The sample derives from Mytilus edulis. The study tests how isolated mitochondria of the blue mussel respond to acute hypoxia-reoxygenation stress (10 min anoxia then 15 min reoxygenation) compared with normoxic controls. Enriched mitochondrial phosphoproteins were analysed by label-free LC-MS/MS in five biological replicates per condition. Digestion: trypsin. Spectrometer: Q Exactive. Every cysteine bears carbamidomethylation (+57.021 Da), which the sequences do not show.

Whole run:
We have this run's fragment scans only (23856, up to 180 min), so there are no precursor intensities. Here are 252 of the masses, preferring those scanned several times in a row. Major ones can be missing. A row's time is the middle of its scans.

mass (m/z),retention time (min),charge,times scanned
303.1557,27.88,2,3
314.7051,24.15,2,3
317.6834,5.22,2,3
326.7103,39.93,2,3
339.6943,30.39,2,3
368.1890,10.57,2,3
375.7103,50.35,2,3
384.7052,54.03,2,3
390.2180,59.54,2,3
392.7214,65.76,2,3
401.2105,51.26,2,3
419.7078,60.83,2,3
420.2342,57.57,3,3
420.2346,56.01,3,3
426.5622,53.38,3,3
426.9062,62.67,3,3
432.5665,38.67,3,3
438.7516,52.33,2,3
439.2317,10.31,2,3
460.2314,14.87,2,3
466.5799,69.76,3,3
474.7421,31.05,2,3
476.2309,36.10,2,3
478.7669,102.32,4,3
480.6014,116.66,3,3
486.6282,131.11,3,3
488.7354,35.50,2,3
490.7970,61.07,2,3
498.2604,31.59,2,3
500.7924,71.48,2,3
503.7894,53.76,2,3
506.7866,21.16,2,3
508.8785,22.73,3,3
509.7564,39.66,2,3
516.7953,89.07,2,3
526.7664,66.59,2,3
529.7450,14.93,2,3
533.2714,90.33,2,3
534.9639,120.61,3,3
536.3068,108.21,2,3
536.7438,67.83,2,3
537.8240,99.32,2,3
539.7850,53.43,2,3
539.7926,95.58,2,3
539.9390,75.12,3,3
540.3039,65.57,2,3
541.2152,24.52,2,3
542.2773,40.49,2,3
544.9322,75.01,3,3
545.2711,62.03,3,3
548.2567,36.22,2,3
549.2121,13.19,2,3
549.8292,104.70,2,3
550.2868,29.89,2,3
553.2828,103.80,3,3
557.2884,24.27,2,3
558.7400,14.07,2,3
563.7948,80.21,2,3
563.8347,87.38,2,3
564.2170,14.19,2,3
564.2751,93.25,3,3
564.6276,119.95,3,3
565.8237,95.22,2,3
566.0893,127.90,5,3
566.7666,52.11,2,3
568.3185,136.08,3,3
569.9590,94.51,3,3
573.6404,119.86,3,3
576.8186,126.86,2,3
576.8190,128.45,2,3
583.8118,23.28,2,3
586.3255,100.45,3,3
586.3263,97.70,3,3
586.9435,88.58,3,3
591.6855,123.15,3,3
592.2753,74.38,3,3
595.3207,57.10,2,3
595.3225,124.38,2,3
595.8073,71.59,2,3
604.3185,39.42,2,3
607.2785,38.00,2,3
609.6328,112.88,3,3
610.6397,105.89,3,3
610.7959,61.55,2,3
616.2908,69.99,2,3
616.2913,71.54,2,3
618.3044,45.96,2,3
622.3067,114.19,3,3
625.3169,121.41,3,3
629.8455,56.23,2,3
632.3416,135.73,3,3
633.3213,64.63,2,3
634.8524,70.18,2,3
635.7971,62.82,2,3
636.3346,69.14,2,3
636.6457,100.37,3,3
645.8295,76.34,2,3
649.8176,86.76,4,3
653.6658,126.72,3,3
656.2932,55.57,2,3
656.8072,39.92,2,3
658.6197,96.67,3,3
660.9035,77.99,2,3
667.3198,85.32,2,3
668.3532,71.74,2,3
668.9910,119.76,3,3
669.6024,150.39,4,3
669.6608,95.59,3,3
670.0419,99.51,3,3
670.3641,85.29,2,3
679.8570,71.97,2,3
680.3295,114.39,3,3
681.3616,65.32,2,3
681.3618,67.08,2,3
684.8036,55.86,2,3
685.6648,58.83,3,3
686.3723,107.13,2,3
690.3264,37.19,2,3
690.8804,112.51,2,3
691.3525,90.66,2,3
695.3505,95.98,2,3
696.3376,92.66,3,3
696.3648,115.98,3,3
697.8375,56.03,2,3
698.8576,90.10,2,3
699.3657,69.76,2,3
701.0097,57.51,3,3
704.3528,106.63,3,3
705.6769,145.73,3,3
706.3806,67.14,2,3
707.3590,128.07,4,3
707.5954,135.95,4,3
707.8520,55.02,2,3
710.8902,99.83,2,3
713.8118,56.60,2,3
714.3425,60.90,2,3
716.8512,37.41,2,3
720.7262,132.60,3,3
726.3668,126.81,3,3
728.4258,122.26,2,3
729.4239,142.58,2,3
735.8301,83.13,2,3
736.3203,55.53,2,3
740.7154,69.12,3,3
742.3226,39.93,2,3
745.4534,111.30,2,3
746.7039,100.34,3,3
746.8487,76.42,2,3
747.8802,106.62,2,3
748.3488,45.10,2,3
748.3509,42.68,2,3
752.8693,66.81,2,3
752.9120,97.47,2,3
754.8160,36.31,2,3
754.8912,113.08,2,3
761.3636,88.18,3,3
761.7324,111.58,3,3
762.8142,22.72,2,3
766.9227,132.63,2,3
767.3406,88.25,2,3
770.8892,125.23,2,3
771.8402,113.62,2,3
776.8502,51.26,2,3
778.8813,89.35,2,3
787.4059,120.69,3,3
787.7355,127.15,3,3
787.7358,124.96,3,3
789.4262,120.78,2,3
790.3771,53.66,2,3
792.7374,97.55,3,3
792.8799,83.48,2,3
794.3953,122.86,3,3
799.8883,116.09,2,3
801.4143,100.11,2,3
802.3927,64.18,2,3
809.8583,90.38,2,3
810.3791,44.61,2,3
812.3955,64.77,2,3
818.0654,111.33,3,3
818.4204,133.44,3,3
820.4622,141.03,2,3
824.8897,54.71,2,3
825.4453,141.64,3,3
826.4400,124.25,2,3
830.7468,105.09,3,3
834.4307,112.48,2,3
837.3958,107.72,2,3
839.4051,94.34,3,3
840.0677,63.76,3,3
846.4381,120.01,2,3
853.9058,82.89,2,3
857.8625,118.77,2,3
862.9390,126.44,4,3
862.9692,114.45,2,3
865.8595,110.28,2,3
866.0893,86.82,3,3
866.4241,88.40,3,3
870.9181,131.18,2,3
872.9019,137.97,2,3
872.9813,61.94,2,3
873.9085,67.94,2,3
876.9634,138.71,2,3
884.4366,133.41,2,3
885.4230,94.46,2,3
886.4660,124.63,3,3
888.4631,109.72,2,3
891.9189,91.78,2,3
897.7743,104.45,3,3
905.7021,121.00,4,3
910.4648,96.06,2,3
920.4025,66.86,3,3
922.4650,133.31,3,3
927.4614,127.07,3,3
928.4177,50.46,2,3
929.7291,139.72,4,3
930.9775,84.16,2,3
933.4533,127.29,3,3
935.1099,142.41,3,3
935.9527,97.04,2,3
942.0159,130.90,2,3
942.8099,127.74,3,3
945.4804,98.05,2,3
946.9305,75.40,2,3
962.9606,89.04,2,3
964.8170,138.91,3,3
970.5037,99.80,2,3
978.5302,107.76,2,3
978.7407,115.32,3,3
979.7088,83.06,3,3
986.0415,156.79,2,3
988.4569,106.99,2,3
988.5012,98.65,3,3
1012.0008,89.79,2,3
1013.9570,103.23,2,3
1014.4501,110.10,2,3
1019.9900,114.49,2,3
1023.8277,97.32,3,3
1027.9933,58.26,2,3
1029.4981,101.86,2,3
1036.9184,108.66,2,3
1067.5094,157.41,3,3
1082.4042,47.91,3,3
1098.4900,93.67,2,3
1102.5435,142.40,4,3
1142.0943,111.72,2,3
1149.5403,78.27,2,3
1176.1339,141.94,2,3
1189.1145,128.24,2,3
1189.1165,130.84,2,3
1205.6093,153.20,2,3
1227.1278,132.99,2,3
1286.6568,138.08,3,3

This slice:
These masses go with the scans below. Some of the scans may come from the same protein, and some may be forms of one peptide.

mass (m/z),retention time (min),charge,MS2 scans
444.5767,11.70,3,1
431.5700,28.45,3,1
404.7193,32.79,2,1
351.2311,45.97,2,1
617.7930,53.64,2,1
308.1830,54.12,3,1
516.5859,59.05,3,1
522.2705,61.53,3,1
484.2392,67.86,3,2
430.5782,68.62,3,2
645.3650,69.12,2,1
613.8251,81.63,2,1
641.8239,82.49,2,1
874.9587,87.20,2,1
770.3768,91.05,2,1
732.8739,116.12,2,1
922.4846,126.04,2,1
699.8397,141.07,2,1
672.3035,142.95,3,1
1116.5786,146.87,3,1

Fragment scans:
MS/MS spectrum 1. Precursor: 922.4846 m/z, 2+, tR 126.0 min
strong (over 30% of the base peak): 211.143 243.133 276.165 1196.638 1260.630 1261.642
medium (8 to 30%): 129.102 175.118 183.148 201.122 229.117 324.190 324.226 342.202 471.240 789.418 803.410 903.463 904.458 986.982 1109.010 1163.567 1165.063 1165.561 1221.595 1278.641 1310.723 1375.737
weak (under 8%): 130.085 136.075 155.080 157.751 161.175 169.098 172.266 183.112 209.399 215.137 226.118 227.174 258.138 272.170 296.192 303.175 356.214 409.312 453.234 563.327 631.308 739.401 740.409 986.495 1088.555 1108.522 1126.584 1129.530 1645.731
Rank 1: EVIELPLM(+15.99)NPELFQR - 99%
Peaks accounted for: y1 (175.12), a2 (201.12), b2 (229.12), y2 (303.18), b3-H2O (324.19), internal LPL (324.23), b3 (342.20), internal IEL (356.21), b4-H2O (453.23), b4 (471.24), y4 (563.33), y6 (789.42), y7 (903.46), y8-CH4SO (986.50), y10-CH4SO (1196.64), y10 (1260.63), y10 isotope (1261.64)

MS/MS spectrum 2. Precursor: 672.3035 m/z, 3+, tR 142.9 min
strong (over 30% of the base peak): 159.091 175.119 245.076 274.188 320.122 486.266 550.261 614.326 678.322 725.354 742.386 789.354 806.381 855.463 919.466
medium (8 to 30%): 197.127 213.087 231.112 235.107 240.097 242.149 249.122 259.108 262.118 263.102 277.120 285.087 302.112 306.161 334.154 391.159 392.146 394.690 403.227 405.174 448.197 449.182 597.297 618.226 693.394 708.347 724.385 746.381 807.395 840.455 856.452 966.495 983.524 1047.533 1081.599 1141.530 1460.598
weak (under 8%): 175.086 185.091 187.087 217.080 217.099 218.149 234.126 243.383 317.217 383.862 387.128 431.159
Rank 1: GGFWDEFEQLQQM(+15.99)EVR - 99%
Peaks accounted for: immonium W (159.09), y1 (175.12), a3 (234.13), b3 (262.12), y2 (274.19), internal DEF (392.15), y6-H2O^2+ (394.69), y3 (403.23), internal FEQ (405.17), b4 (448.20), internal FWD (449.18), y4-CH4SO (486.27), y4 (550.26), y5-CH4SO (614.33), y5 (678.32), y6-CH4SO (742.39), y6-NH3 (789.35), y6 (806.38), y7-CH4SO (855.46), y7 (919.47), y8-CH4SO (983.52), y8 (1047.53)

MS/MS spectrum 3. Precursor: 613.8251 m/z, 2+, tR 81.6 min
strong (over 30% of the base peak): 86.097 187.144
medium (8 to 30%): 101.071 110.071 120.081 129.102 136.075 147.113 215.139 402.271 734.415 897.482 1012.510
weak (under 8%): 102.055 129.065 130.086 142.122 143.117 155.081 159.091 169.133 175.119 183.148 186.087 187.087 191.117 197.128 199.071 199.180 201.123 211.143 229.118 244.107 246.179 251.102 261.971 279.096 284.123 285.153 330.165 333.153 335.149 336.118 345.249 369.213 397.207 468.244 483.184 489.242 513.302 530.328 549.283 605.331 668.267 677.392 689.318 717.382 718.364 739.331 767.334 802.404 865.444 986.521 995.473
Rank 1: TIDYGFQGVVK - 99%
Peaks accounted for: immonium L/I (86.10), immonium Q (101.07), immonium F (120.08), y1-H2O (129.10), y1-NH3 (130.09), immonium Y (136.08), y1 (147.11), internal QG (186.09), a2 (187.14), b2-H2O (197.13), internal ID-CO (201.12), b2 (215.14), internal ID (229.12), y2 (246.18), internal DY-CO (251.10), internal DY (279.10), internal QGV (285.15), b3 (330.17), internal GFQ (333.15), internal DYG (336.12), y3 (345.25), y4 (402.27), internal DYGF (483.18), y5-NH3 (513.30), y5 (530.33), y6 (677.39), y7 (734.42), y8 (897.48), y9-NH3 (995.47), y9 (1012.51)

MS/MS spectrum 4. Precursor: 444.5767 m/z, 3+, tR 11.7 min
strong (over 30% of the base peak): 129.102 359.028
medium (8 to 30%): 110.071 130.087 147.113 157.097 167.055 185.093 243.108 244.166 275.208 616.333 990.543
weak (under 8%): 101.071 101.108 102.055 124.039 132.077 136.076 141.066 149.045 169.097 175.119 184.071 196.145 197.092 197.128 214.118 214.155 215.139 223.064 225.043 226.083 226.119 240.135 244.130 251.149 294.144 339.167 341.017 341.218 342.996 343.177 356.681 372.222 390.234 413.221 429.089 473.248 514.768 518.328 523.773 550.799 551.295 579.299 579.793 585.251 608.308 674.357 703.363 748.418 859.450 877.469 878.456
Rank 1: VNQLETEKDKK - 99%
Peaks accounted for: immonium Q (101.07), immonium K (101.11), immonium E (102.06), y1-H2O (129.10), y1-NH3 (130.09), y1 (147.11), b2-NH3 (197.09), b2 (214.12), y2 (275.21), y3-H2O (372.22), y3 (390.23), y4 (518.33), y9-H2O^2+ (550.80), y9-NH3^2+ (551.30), y10-NH3^2+ (608.31), y6 (748.42), y7-H2O (859.45), y7 (877.47), y8 (990.54)

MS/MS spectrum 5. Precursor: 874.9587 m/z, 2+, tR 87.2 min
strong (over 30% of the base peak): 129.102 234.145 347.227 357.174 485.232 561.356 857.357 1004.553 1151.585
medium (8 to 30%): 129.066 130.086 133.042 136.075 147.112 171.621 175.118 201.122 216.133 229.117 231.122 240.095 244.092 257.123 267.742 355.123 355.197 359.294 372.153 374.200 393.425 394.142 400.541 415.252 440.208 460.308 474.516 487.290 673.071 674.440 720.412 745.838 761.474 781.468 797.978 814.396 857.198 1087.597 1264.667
Rank 1: LDQQLM(+15.99)DQSITIISK - 99%
Peaks accounted for: y1-H2O (129.10), y1-NH3 (130.09), y1 (147.11), a2 (201.12), y2-H2O (216.13), b2 (229.12), y2 (234.15), internal DQ (244.09), internal QQ (257.12), y3 (347.23), b3 (357.17), internal SITI (415.25), y4 (460.31), b4 (485.23), y5 (561.36), y6 (674.44), y7 (761.47), y9 (1004.55), y10-CH4SO (1087.60), y10 (1151.59), y11 (1264.67)

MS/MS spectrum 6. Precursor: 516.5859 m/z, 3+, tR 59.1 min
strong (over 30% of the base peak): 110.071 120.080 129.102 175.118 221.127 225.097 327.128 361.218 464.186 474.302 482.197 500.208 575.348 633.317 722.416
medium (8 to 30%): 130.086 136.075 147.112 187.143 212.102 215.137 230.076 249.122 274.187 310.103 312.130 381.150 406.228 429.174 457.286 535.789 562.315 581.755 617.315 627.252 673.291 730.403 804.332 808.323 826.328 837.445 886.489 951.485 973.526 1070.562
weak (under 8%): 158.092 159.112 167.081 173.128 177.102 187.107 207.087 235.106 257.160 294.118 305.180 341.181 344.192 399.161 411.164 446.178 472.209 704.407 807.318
Rank 1: HSSSTPNDFTLSVR - 99%
Peaks accounted for: immonium H (110.07), immonium F (120.08), y1-NH3 (158.09), internal SV-CO (159.11), y1 (175.12), internal SV (187.11), internal TL-CO (187.14), b2-H2O (207.09), internal PN (212.10), internal TL (215.14), internal FT-CO (221.13), b2 (225.10), internal ND (230.08), internal FT (249.12), y2-NH3 (257.16), y2 (274.19), b3-H2O (294.12), b3 (312.13), internal PND (327.13), y3-NH3 (344.19), y3 (361.22), b4-H2O (381.15), b4 (399.16), y4 (474.30), b5-H2O (482.20), b5 (500.21), y5 (575.35), y6-H2O (704.41), y6 (722.42), b8-H2O (808.32), b8 (826.33), y7 (837.45), y8 (951.49)

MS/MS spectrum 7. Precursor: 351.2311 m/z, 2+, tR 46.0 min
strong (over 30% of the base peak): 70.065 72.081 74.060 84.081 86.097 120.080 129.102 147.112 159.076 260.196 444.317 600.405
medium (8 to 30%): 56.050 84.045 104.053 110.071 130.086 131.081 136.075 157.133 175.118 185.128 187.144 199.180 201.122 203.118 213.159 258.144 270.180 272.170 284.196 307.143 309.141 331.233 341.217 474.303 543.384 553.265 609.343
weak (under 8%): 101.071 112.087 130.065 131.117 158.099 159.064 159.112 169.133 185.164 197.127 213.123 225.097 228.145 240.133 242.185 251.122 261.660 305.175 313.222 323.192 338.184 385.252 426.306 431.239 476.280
Rank 1: TGVLALK - 99%
Peaks accounted for: immonium V (72.08), a1 (74.06), immonium K-NH3 (84.08), immonium L/I (86.10), y1-H2O (129.10), y1-NH3 (130.09), a2 (131.08), y1 (147.11), internal LA-CO (157.13), b2 (159.08), internal LA (185.13), internal VL-CO (185.16), internal VL (213.16), b3-H2O (240.13), y2-H2O (242.19), b3 (258.14), y2 (260.20), internal GVL (270.18), internal VLA (284.20), y3-H2O (313.22), y3 (331.23), internal GVLA (341.22), y4-H2O (426.31), y4 (444.32), y5 (543.38), y6 (600.41)

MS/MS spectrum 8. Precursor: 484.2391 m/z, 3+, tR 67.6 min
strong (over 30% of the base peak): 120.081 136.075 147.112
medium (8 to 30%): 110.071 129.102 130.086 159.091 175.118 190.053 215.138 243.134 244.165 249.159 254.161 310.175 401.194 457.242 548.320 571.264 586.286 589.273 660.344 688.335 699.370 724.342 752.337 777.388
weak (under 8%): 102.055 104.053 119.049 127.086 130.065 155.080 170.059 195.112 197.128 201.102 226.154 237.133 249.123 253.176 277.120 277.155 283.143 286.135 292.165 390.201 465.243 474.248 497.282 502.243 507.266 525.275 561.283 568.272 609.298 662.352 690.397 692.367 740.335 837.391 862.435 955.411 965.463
Rank 1: RPM(+15.99)TSYLEFYK - 99%
Peaks accounted for: immonium E (102.06), immonium M (104.05), immonium F (120.08), y1-H2O (129.10), y1-NH3 (130.09), immonium Y (136.08), y1 (147.11), b3^2+ (201.10), internal LE-CO (215.14), b2-NH3 (237.13), internal LE (243.13), internal EF-CO (249.12), internal YL-CO (249.16), b2 (254.16), internal EF (277.12), internal YL (277.16), b5-H2O^2+ (286.14), y2-H2O (292.17), y2 (310.18), internal LEF (390.20), b3 (401.19), y3 (457.24), a4 (474.25), b4 (502.24), b5-CH4SO (525.28), a5 (561.28), y4-H2O (568.27), b9^2+ (571.26), y4 (586.29), b5 (589.27), b6-CH4SO (688.34), y5 (699.37), a6 (724.34), b6 (752.34), y6 (862.44)

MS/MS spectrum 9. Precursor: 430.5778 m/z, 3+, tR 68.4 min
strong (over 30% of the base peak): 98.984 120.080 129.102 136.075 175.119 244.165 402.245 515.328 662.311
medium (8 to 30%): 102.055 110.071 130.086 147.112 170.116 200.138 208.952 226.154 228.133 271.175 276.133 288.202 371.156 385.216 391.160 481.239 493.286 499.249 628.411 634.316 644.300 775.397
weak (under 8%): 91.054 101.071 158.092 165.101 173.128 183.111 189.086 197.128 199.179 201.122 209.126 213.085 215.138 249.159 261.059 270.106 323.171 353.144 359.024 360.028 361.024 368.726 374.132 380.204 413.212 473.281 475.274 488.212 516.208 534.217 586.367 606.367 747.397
Rank 1: KPDGTYIINLR - 99%
Peaks accounted for: immonium Y (136.08), y1-NH3 (158.09), y1 (175.12), internal IN-CO (200.14), b2-NH3 (209.13), internal PD (213.09), b2 (226.15), internal IN (228.13), internal PDG (270.11), y2-NH3 (271.18), y2 (288.20), b3-H2O (323.17), internal PDGT (371.16), y3-NH3 (385.22), y3 (402.25), y8^2+ (475.27), b5-H2O (481.24), b5 (499.25), y4 (515.33), internal PDGTY (534.22), y5 (628.41), a6 (634.32), b6-H2O (644.30), b6 (662.31), a7 (747.40), b7 (775.40)

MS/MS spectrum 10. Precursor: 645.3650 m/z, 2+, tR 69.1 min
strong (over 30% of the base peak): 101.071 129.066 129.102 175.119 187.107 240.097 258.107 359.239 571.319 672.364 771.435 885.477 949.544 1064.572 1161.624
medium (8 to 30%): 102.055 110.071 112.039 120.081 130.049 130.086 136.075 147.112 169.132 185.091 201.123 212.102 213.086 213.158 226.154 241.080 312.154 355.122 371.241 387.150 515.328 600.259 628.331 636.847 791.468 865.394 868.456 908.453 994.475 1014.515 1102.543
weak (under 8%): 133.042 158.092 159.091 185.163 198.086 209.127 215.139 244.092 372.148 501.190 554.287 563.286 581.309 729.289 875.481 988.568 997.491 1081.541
Same neutral mass as scan 9, in a different charge state. The peaks in common include that scan's b2, y1 and y4.
Rank 1: KPDGTYIINLR - 99%
Peaks accounted for: immonium Y (136.08), y1-NH3 (158.09), y1 (175.12), b2-NH3 (209.13), b2 (226.15), y4 (515.33), y10^2+ (581.31), precursor-NH3^2+ (636.85), y6 (791.47), y8 (949.54), y9 (1064.57), y10 (1161.62)

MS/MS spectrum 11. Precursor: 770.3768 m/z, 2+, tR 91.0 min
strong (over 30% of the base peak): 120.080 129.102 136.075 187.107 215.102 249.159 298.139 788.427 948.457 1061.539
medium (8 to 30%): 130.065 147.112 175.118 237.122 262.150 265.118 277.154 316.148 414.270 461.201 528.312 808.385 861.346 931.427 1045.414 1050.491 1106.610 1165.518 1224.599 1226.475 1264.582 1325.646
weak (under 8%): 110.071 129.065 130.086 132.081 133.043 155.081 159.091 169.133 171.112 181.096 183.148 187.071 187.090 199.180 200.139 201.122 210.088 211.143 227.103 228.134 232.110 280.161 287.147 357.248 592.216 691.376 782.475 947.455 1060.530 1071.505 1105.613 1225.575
Rank 1: DVTYLCPYNGPIK - 99%
Peaks accounted for: y1-H2O (129.10), y1-NH3 (130.09), immonium C(cam) (133.04), immonium Y (136.08), y1 (147.11), internal GP (155.08), internal PI-CO (183.15), a2 (187.11), internal VT (201.12), internal PI (211.14), b2 (215.10), internal TY-CO (237.12), internal YL-CO (249.16), internal TY (265.12), internal YL (277.15), b3-H2O (298.14), b3 (316.15), y3 (357.25), y4 (414.27), b4-H2O (461.20), y5 (528.31), y6 (691.38), y7 (788.43), y8-NH3 (931.43), y8 (948.46), y9 (1061.54), y10 (1224.60), y11 (1325.65)

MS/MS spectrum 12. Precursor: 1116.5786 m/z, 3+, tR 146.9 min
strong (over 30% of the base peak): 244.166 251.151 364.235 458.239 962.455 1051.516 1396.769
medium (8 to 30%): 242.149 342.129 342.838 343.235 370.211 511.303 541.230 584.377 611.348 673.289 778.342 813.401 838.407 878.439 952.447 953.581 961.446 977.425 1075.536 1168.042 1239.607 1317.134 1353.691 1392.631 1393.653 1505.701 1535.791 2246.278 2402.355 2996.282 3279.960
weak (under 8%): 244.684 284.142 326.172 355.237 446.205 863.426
Rank 1: LHLFPDDNVPDEIM(+15.99)ANISDQIQQIQIVPK isolated at M+1 - 85%
Peaks accounted for: internal QI (242.15), y2 (244.17), b2 (251.15), internal PDE (342.13), y3 (343.24), b3 (364.24), internal QIQ (370.21), internal IM(+15.99)AN (446.21), b4 (511.30), y5 (584.38), internal PDEIM(+15.99)A (673.29), b7 (838.41), b8 (952.45), y8 (953.58), b9 (1051.52), b23-NH3^2+ (1317.13), b12 (1392.63), y12 (1396.77), b13 (1505.70)

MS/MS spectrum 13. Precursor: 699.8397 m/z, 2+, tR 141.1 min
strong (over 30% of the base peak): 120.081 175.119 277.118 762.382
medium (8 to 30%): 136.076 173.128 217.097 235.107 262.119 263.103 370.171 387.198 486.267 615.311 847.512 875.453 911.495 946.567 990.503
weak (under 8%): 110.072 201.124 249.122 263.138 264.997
Rank 1: FDFNLFEVPDR - 99%
Peaks accounted for: immonium F (120.08), y1 (175.12), a2 (235.11), internal FE-CO (249.12), internal FN (262.12), b2 (263.10), internal FE (277.12), y3-NH3 (370.17), y3 (387.20), y4 (486.27), y5 (615.31), y6 (762.38), y7 (875.45)

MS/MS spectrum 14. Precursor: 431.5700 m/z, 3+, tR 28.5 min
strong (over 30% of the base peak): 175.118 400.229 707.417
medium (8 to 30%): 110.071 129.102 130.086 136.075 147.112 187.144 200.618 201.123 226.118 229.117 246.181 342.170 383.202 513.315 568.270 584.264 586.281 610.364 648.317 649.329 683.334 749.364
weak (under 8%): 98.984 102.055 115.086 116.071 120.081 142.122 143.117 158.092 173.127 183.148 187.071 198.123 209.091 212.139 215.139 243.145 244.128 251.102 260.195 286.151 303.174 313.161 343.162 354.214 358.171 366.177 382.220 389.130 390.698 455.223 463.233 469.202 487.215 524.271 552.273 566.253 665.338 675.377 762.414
Rank 1: VENKDPPLPQR - 99%
Peaks accounted for: immonium E (102.06), y1-NH3 (158.09), y1 (175.12), internal PQ-CO (198.12), y3^2+ (200.62), a2 (201.12), internal PQ (226.12), b2 (229.12), internal NK (243.15), internal KD (244.13), y2-NH3 (286.15), y2 (303.17), b6^2+ (342.17), b3 (343.16), y6^2+ (354.21), internal NKD (358.17), y3-H2O (382.22), y3-NH3 (383.20), b7^2+ (390.70), y3 (400.23), internal NKDP (455.22), internal ENKD (487.22), y4 (513.32), b5-H2O (568.27), b5 (586.28), y5 (610.36), b6 (683.33), y6 (707.42)

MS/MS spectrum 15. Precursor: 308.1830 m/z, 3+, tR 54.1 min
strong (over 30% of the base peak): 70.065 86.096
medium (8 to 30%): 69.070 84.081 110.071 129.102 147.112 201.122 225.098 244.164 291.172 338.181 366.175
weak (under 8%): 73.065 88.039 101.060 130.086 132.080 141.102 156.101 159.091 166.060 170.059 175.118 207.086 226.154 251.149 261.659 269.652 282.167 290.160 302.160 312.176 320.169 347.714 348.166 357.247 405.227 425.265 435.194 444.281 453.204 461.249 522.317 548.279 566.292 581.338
Rank 1: IDIHSLPK - 99%
Peaks accounted for: immonium P (70.07), immonium K-NH3 (84.08), immonium L/I (86.10), immonium D (88.04), immonium H (110.07), y1-H2O (129.10), y1-NH3 (130.09), y1 (147.11), a2 (201.12), internal HS-H2O (207.09), internal HS (225.10), y2-H2O (226.15), y2 (244.16), internal IH (251.15), y5-H2O^2+ (282.17), y5^2+ (291.17), internal IHS-H2O (320.17), internal IHS (338.18), y6^2+ (347.71), y3 (357.25), internal DIH (366.18), y7^2+ (405.23), y4 (444.28), internal DIHS (453.20), b4-H2O (461.25), b5-H2O (548.28), b5 (566.29), y5 (581.34)

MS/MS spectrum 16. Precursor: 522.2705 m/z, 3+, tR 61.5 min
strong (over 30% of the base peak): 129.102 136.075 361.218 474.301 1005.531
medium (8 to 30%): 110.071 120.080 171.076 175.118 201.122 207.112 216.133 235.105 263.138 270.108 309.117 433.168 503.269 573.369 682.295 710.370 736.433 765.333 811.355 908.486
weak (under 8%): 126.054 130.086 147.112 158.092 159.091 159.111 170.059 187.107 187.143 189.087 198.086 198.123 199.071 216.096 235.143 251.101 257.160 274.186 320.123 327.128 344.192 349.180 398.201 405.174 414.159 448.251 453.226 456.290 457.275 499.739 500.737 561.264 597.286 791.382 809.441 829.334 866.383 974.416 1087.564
Rank 1: ESQSKPGDYVLSVR - 99%
Peaks accounted for: immonium Y (136.08), y1-NH3 (158.09), internal SV-CO (159.11), y1 (175.12), internal SV (187.11), a2 (189.09), internal SQ-H2O (198.09), internal SK-H2O (198.12), b2-H2O (199.07), internal LS (201.12), internal SQ (216.10), internal SK (216.13), internal YV-CO (235.14), y2-NH3 (257.16), internal YV (263.14), internal PGD (270.11), y2 (274.19), b3-H2O (327.13), y3-NH3 (344.19), y3 (361.22), internal KPGD (398.20), b4-H2O (414.16), internal PGDY (433.17), y4-H2O (456.29), y4-NH3 (457.28), y4 (474.30), y9^2+ (503.27), y5 (573.37), y6 (736.43), b8-H2O (811.36), y8 (908.49), b9-H2O (974.42), y9 (1005.53)

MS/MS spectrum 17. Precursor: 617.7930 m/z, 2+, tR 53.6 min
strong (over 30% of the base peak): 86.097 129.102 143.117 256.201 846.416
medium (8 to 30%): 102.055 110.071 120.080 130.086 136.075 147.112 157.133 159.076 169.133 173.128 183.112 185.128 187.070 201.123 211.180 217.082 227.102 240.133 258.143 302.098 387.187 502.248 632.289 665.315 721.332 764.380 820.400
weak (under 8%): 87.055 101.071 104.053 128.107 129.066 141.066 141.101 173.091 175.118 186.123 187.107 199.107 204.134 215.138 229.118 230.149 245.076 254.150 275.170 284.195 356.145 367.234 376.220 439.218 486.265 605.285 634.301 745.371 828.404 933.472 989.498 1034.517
Rank 1: GEDLVSEETAGK - 99%
Peaks accounted for: immonium L/I (86.10), immonium E (102.06), y1-H2O (129.10), y1-NH3 (130.09), y1 (147.11), a2 (159.08), y2-H2O (186.12), b2 (187.07), y2-NH3 (187.11), y2 (204.13), y3-NH3 (258.14), y3 (275.17), b3 (302.10), y4 (376.22), y6 (634.30), y7 (721.33), y8 (820.40)

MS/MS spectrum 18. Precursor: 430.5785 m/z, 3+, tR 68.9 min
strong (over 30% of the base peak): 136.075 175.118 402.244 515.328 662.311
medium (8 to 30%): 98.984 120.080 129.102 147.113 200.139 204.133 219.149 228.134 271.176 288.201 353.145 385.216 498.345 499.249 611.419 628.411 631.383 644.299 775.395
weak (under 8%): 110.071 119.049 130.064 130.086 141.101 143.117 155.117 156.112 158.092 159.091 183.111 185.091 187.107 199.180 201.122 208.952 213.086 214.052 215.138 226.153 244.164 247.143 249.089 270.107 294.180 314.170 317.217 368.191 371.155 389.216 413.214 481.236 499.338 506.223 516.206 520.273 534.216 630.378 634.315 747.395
Same neutral mass as scan 10, at another charge and at about the same time. Shared peaks include scan 10's b2, y1 and y4.
Rank 1: KPDGTYIINLR - 99%
Peaks accounted for: immonium Y (136.08), y1-NH3 (158.09), y1 (175.12), internal PD-CO (185.09), internal IN-CO (200.14), internal PD (213.09), b2 (226.15), internal IN (228.13), internal PDG (270.11), y2-NH3 (271.18), y2 (288.20), internal PDGT (371.16), y3-NH3 (385.22), y3 (402.24), b5-H2O (481.24), b5 (499.25), y4 (515.33), internal PDGTY (534.22), y5 (628.41), a6 (634.32), b6-H2O (644.30), b6 (662.31), a7 (747.40), b7 (775.40)

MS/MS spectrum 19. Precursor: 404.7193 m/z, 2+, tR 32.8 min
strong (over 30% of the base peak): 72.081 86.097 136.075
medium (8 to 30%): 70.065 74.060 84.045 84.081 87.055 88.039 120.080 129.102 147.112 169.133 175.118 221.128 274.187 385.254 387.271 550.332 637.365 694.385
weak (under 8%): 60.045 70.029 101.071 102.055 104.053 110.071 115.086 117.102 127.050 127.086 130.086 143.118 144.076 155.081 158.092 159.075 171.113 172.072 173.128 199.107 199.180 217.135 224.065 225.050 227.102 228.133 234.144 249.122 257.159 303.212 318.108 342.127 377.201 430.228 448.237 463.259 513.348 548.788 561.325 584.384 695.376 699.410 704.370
Rank 1: NGSYLVR - 99%
Peaks accounted for: immonium S (60.05), immonium V (72.08), immonium L/I (86.10), a1 (87.06), immonium Y (136.08), a2 (144.08), y1-NH3 (158.09), b2 (172.07), y1 (175.12), y2-NH3 (257.16), y2 (274.19), y3 (387.27), y4 (550.33), y5 (637.37), y6 (694.39)
Apparently also in the isolation window: LGGGPEDAKPIR (3+, m/z 403.89): b2 (171.11), b3 (228.13), y3 (385.25), y4 (513.35), y5 (584.38), y6 (699.41)

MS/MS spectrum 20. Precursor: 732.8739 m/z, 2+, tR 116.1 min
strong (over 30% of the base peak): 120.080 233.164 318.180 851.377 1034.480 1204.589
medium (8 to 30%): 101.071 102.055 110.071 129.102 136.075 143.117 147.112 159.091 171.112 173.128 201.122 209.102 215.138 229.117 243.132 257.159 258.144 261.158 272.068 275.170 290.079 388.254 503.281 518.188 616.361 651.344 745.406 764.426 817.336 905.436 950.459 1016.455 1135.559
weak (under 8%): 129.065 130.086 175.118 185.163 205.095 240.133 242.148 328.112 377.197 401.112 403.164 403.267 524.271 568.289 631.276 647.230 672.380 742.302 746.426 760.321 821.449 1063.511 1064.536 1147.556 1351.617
Rank 1: LFGLECEIDIQK - 99%
Peaks accounted for: immonium Q (101.07), immonium E (102.06), immonium F (120.08), y1-H2O (129.10), y1-NH3 (130.09), internal GL-CO (143.12), y1 (147.11), internal GL (171.11), internal ID-CO (201.12), internal FG (205.10), internal LE-CO (215.14), internal ID (229.12), a2 (233.16), internal IQ (242.15), internal LE (243.13), y2-H2O (257.16), y2-NH3 (258.14), b2 (261.16), internal EC-H2O (272.07), y2 (275.17), internal EC (290.08), b3 (318.18), y3 (388.25), internal LEC (403.16), y4 (503.28), internal CEID (518.19), y5 (616.36), y6 (745.41), y7 (905.44), y8 (1034.48), y9 (1147.56), y10 (1204.59)
Apparently also in the isolation window: HATIIDIGENAIVPDDFTEK (3+, m/z 733.37): b2 (209.10), y4 (524.27), b6 (651.34), b7 (764.43), b8 (821.45), y7 (851.38), b10 (1064.54)

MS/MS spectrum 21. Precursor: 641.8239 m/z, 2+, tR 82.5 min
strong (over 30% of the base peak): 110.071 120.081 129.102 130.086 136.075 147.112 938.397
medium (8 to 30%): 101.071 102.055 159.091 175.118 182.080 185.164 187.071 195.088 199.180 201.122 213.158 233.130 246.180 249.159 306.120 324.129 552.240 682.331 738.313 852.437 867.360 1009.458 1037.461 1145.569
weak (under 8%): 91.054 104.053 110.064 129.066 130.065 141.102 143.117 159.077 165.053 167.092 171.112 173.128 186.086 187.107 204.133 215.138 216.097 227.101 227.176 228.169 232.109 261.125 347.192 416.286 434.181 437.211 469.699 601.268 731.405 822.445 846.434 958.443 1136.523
Rank 1: HGEIDWEAVVK - 99%
Peaks accounted for: immonium E (102.06), immonium H (110.07), y1-H2O (129.10), y1-NH3 (130.09), internal AV-CO (143.12), y1 (147.11), internal GE-CO (159.08), immonium W (159.09), a2 (167.09), internal AV (171.11), internal GE (187.07), b2 (195.09), y2-H2O (228.17), y2 (246.18), b3-H2O (306.12), b3 (324.13), y4 (416.29), b7^2+ (434.18), b4 (437.21), b8^2+ (469.70), b5 (552.24), y6 (731.41), b6 (738.31), y7 (846.43), b7 (867.36), b8 (938.40), b9 (1037.46), b10 (1136.52), y10 (1145.57)

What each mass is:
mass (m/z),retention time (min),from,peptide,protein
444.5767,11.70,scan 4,VNQLETEKDKK,Tyrosine-protein phosphatase non-receptor type (A0A8S3PZ24)
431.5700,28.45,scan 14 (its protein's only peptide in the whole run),VENKDPPLPQR,AFG3 (A0A8S3T435) (rests on one peptide)
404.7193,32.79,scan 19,NGSYLVR,Tyrosine-protein phosphatase non-receptor type (A0A8S3PZ24)
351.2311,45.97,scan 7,TGVLALK,Large ribosomal subunit protein uL3m (A0A8S3V8X9)
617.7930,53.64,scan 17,GEDLVSEETAGK,ARMC4 (A0A8S3U380)
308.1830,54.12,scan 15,IDIHSLPK,TFAM (A0A8S3QLQ9)
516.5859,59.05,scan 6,HSSSTPNDFTLSVR,Tyrosine-protein phosphatase non-receptor type (A0A8S3PZ24)
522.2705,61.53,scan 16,ESQSKPGDYVLSVR,Tyrosine-protein phosphatase non-receptor type (A0A8S3PZ24)
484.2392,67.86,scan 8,RPM(+15.99)TSYLEFYK,TFAM (A0A8S3QLQ9)
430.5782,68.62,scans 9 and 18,KPDGTYIINLR,Small ribosomal subunit protein uS2 (A0A8S3QVR3)
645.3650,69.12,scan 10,KPDGTYIINLR,Small ribosomal subunit protein uS2 (A0A8S3QVR3)
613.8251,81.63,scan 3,TIDYGFQGVVK,Large ribosomal subunit protein uL3m (A0A8S3V8X9)
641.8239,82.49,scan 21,HGEIDWEAVVK,PSMC6 (A0A8S3Q396)
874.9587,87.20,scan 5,LDQQLM(+15.99)DQSITIISK,ARMC4 (A0A8S3U380)
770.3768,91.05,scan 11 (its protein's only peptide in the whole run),DVTYLCPYNGPIK,MTMR1_2 (A0A8S3QBN6) (rests on one peptide)
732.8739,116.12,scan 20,LFGLECEIDIQK,Tyrosine-protein phosphatase non-receptor type (A0A8S3PZ24)
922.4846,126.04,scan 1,EVIELPLM(+15.99)NPELFQR,PSMC6 (A0A8S3Q396)
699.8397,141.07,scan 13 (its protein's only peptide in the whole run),FDFNLFEVPDR,GRIN2B (A0A8S3UJZ2) (rests on one peptide)
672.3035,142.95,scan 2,GGFWDEFEQLQQM(+15.99)EVR,Tyrosine-protein phosphatase non-receptor type (A0A8S3PZ24)
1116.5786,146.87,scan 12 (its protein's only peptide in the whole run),LHLFPDDNVPDEIM(+15.99)ANISDQIQQIQIVPK isolated at M+1,Large ribosomal subunit protein uL13m (A0A8S3PYX7) (rests on one peptide)

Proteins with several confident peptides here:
- Scans 1 and 21: 2 peptides of PSMC6 (MEDL_5077, A0A8S3Q396). These scans cover residues 155-169 and 331-341 of its 397 residues.
- Scans 2, 4, 6, 16, 19 and 20: 6 peptides of Tyrosine-protein phosphatase non-receptor type (MEDL_4107, A0A8S3PZ24). These scans cover residues 55-68, 154-174, 244-254, 297-312 and 545-556 of its 660 residues.
- Scans 3 and 7: 2 peptides of Large ribosomal subunit protein uL3m (MEDL_61899, A0A8S3V8X9). These scans cover residues 100-106 and 223-233 of its 369 residues.
- Scans 5 and 17: 2 peptides of ARMC4 (MEDL_50782, A0A8S3U380). These scans cover residues 78-89 and 204-218 of its 525 residues.
- Scans 8 and 15: 2 peptides of TFAM (MEDL_12468, A0A8S3QLQ9). These scans cover residues 45-52 and 56-66 of its 273 residues.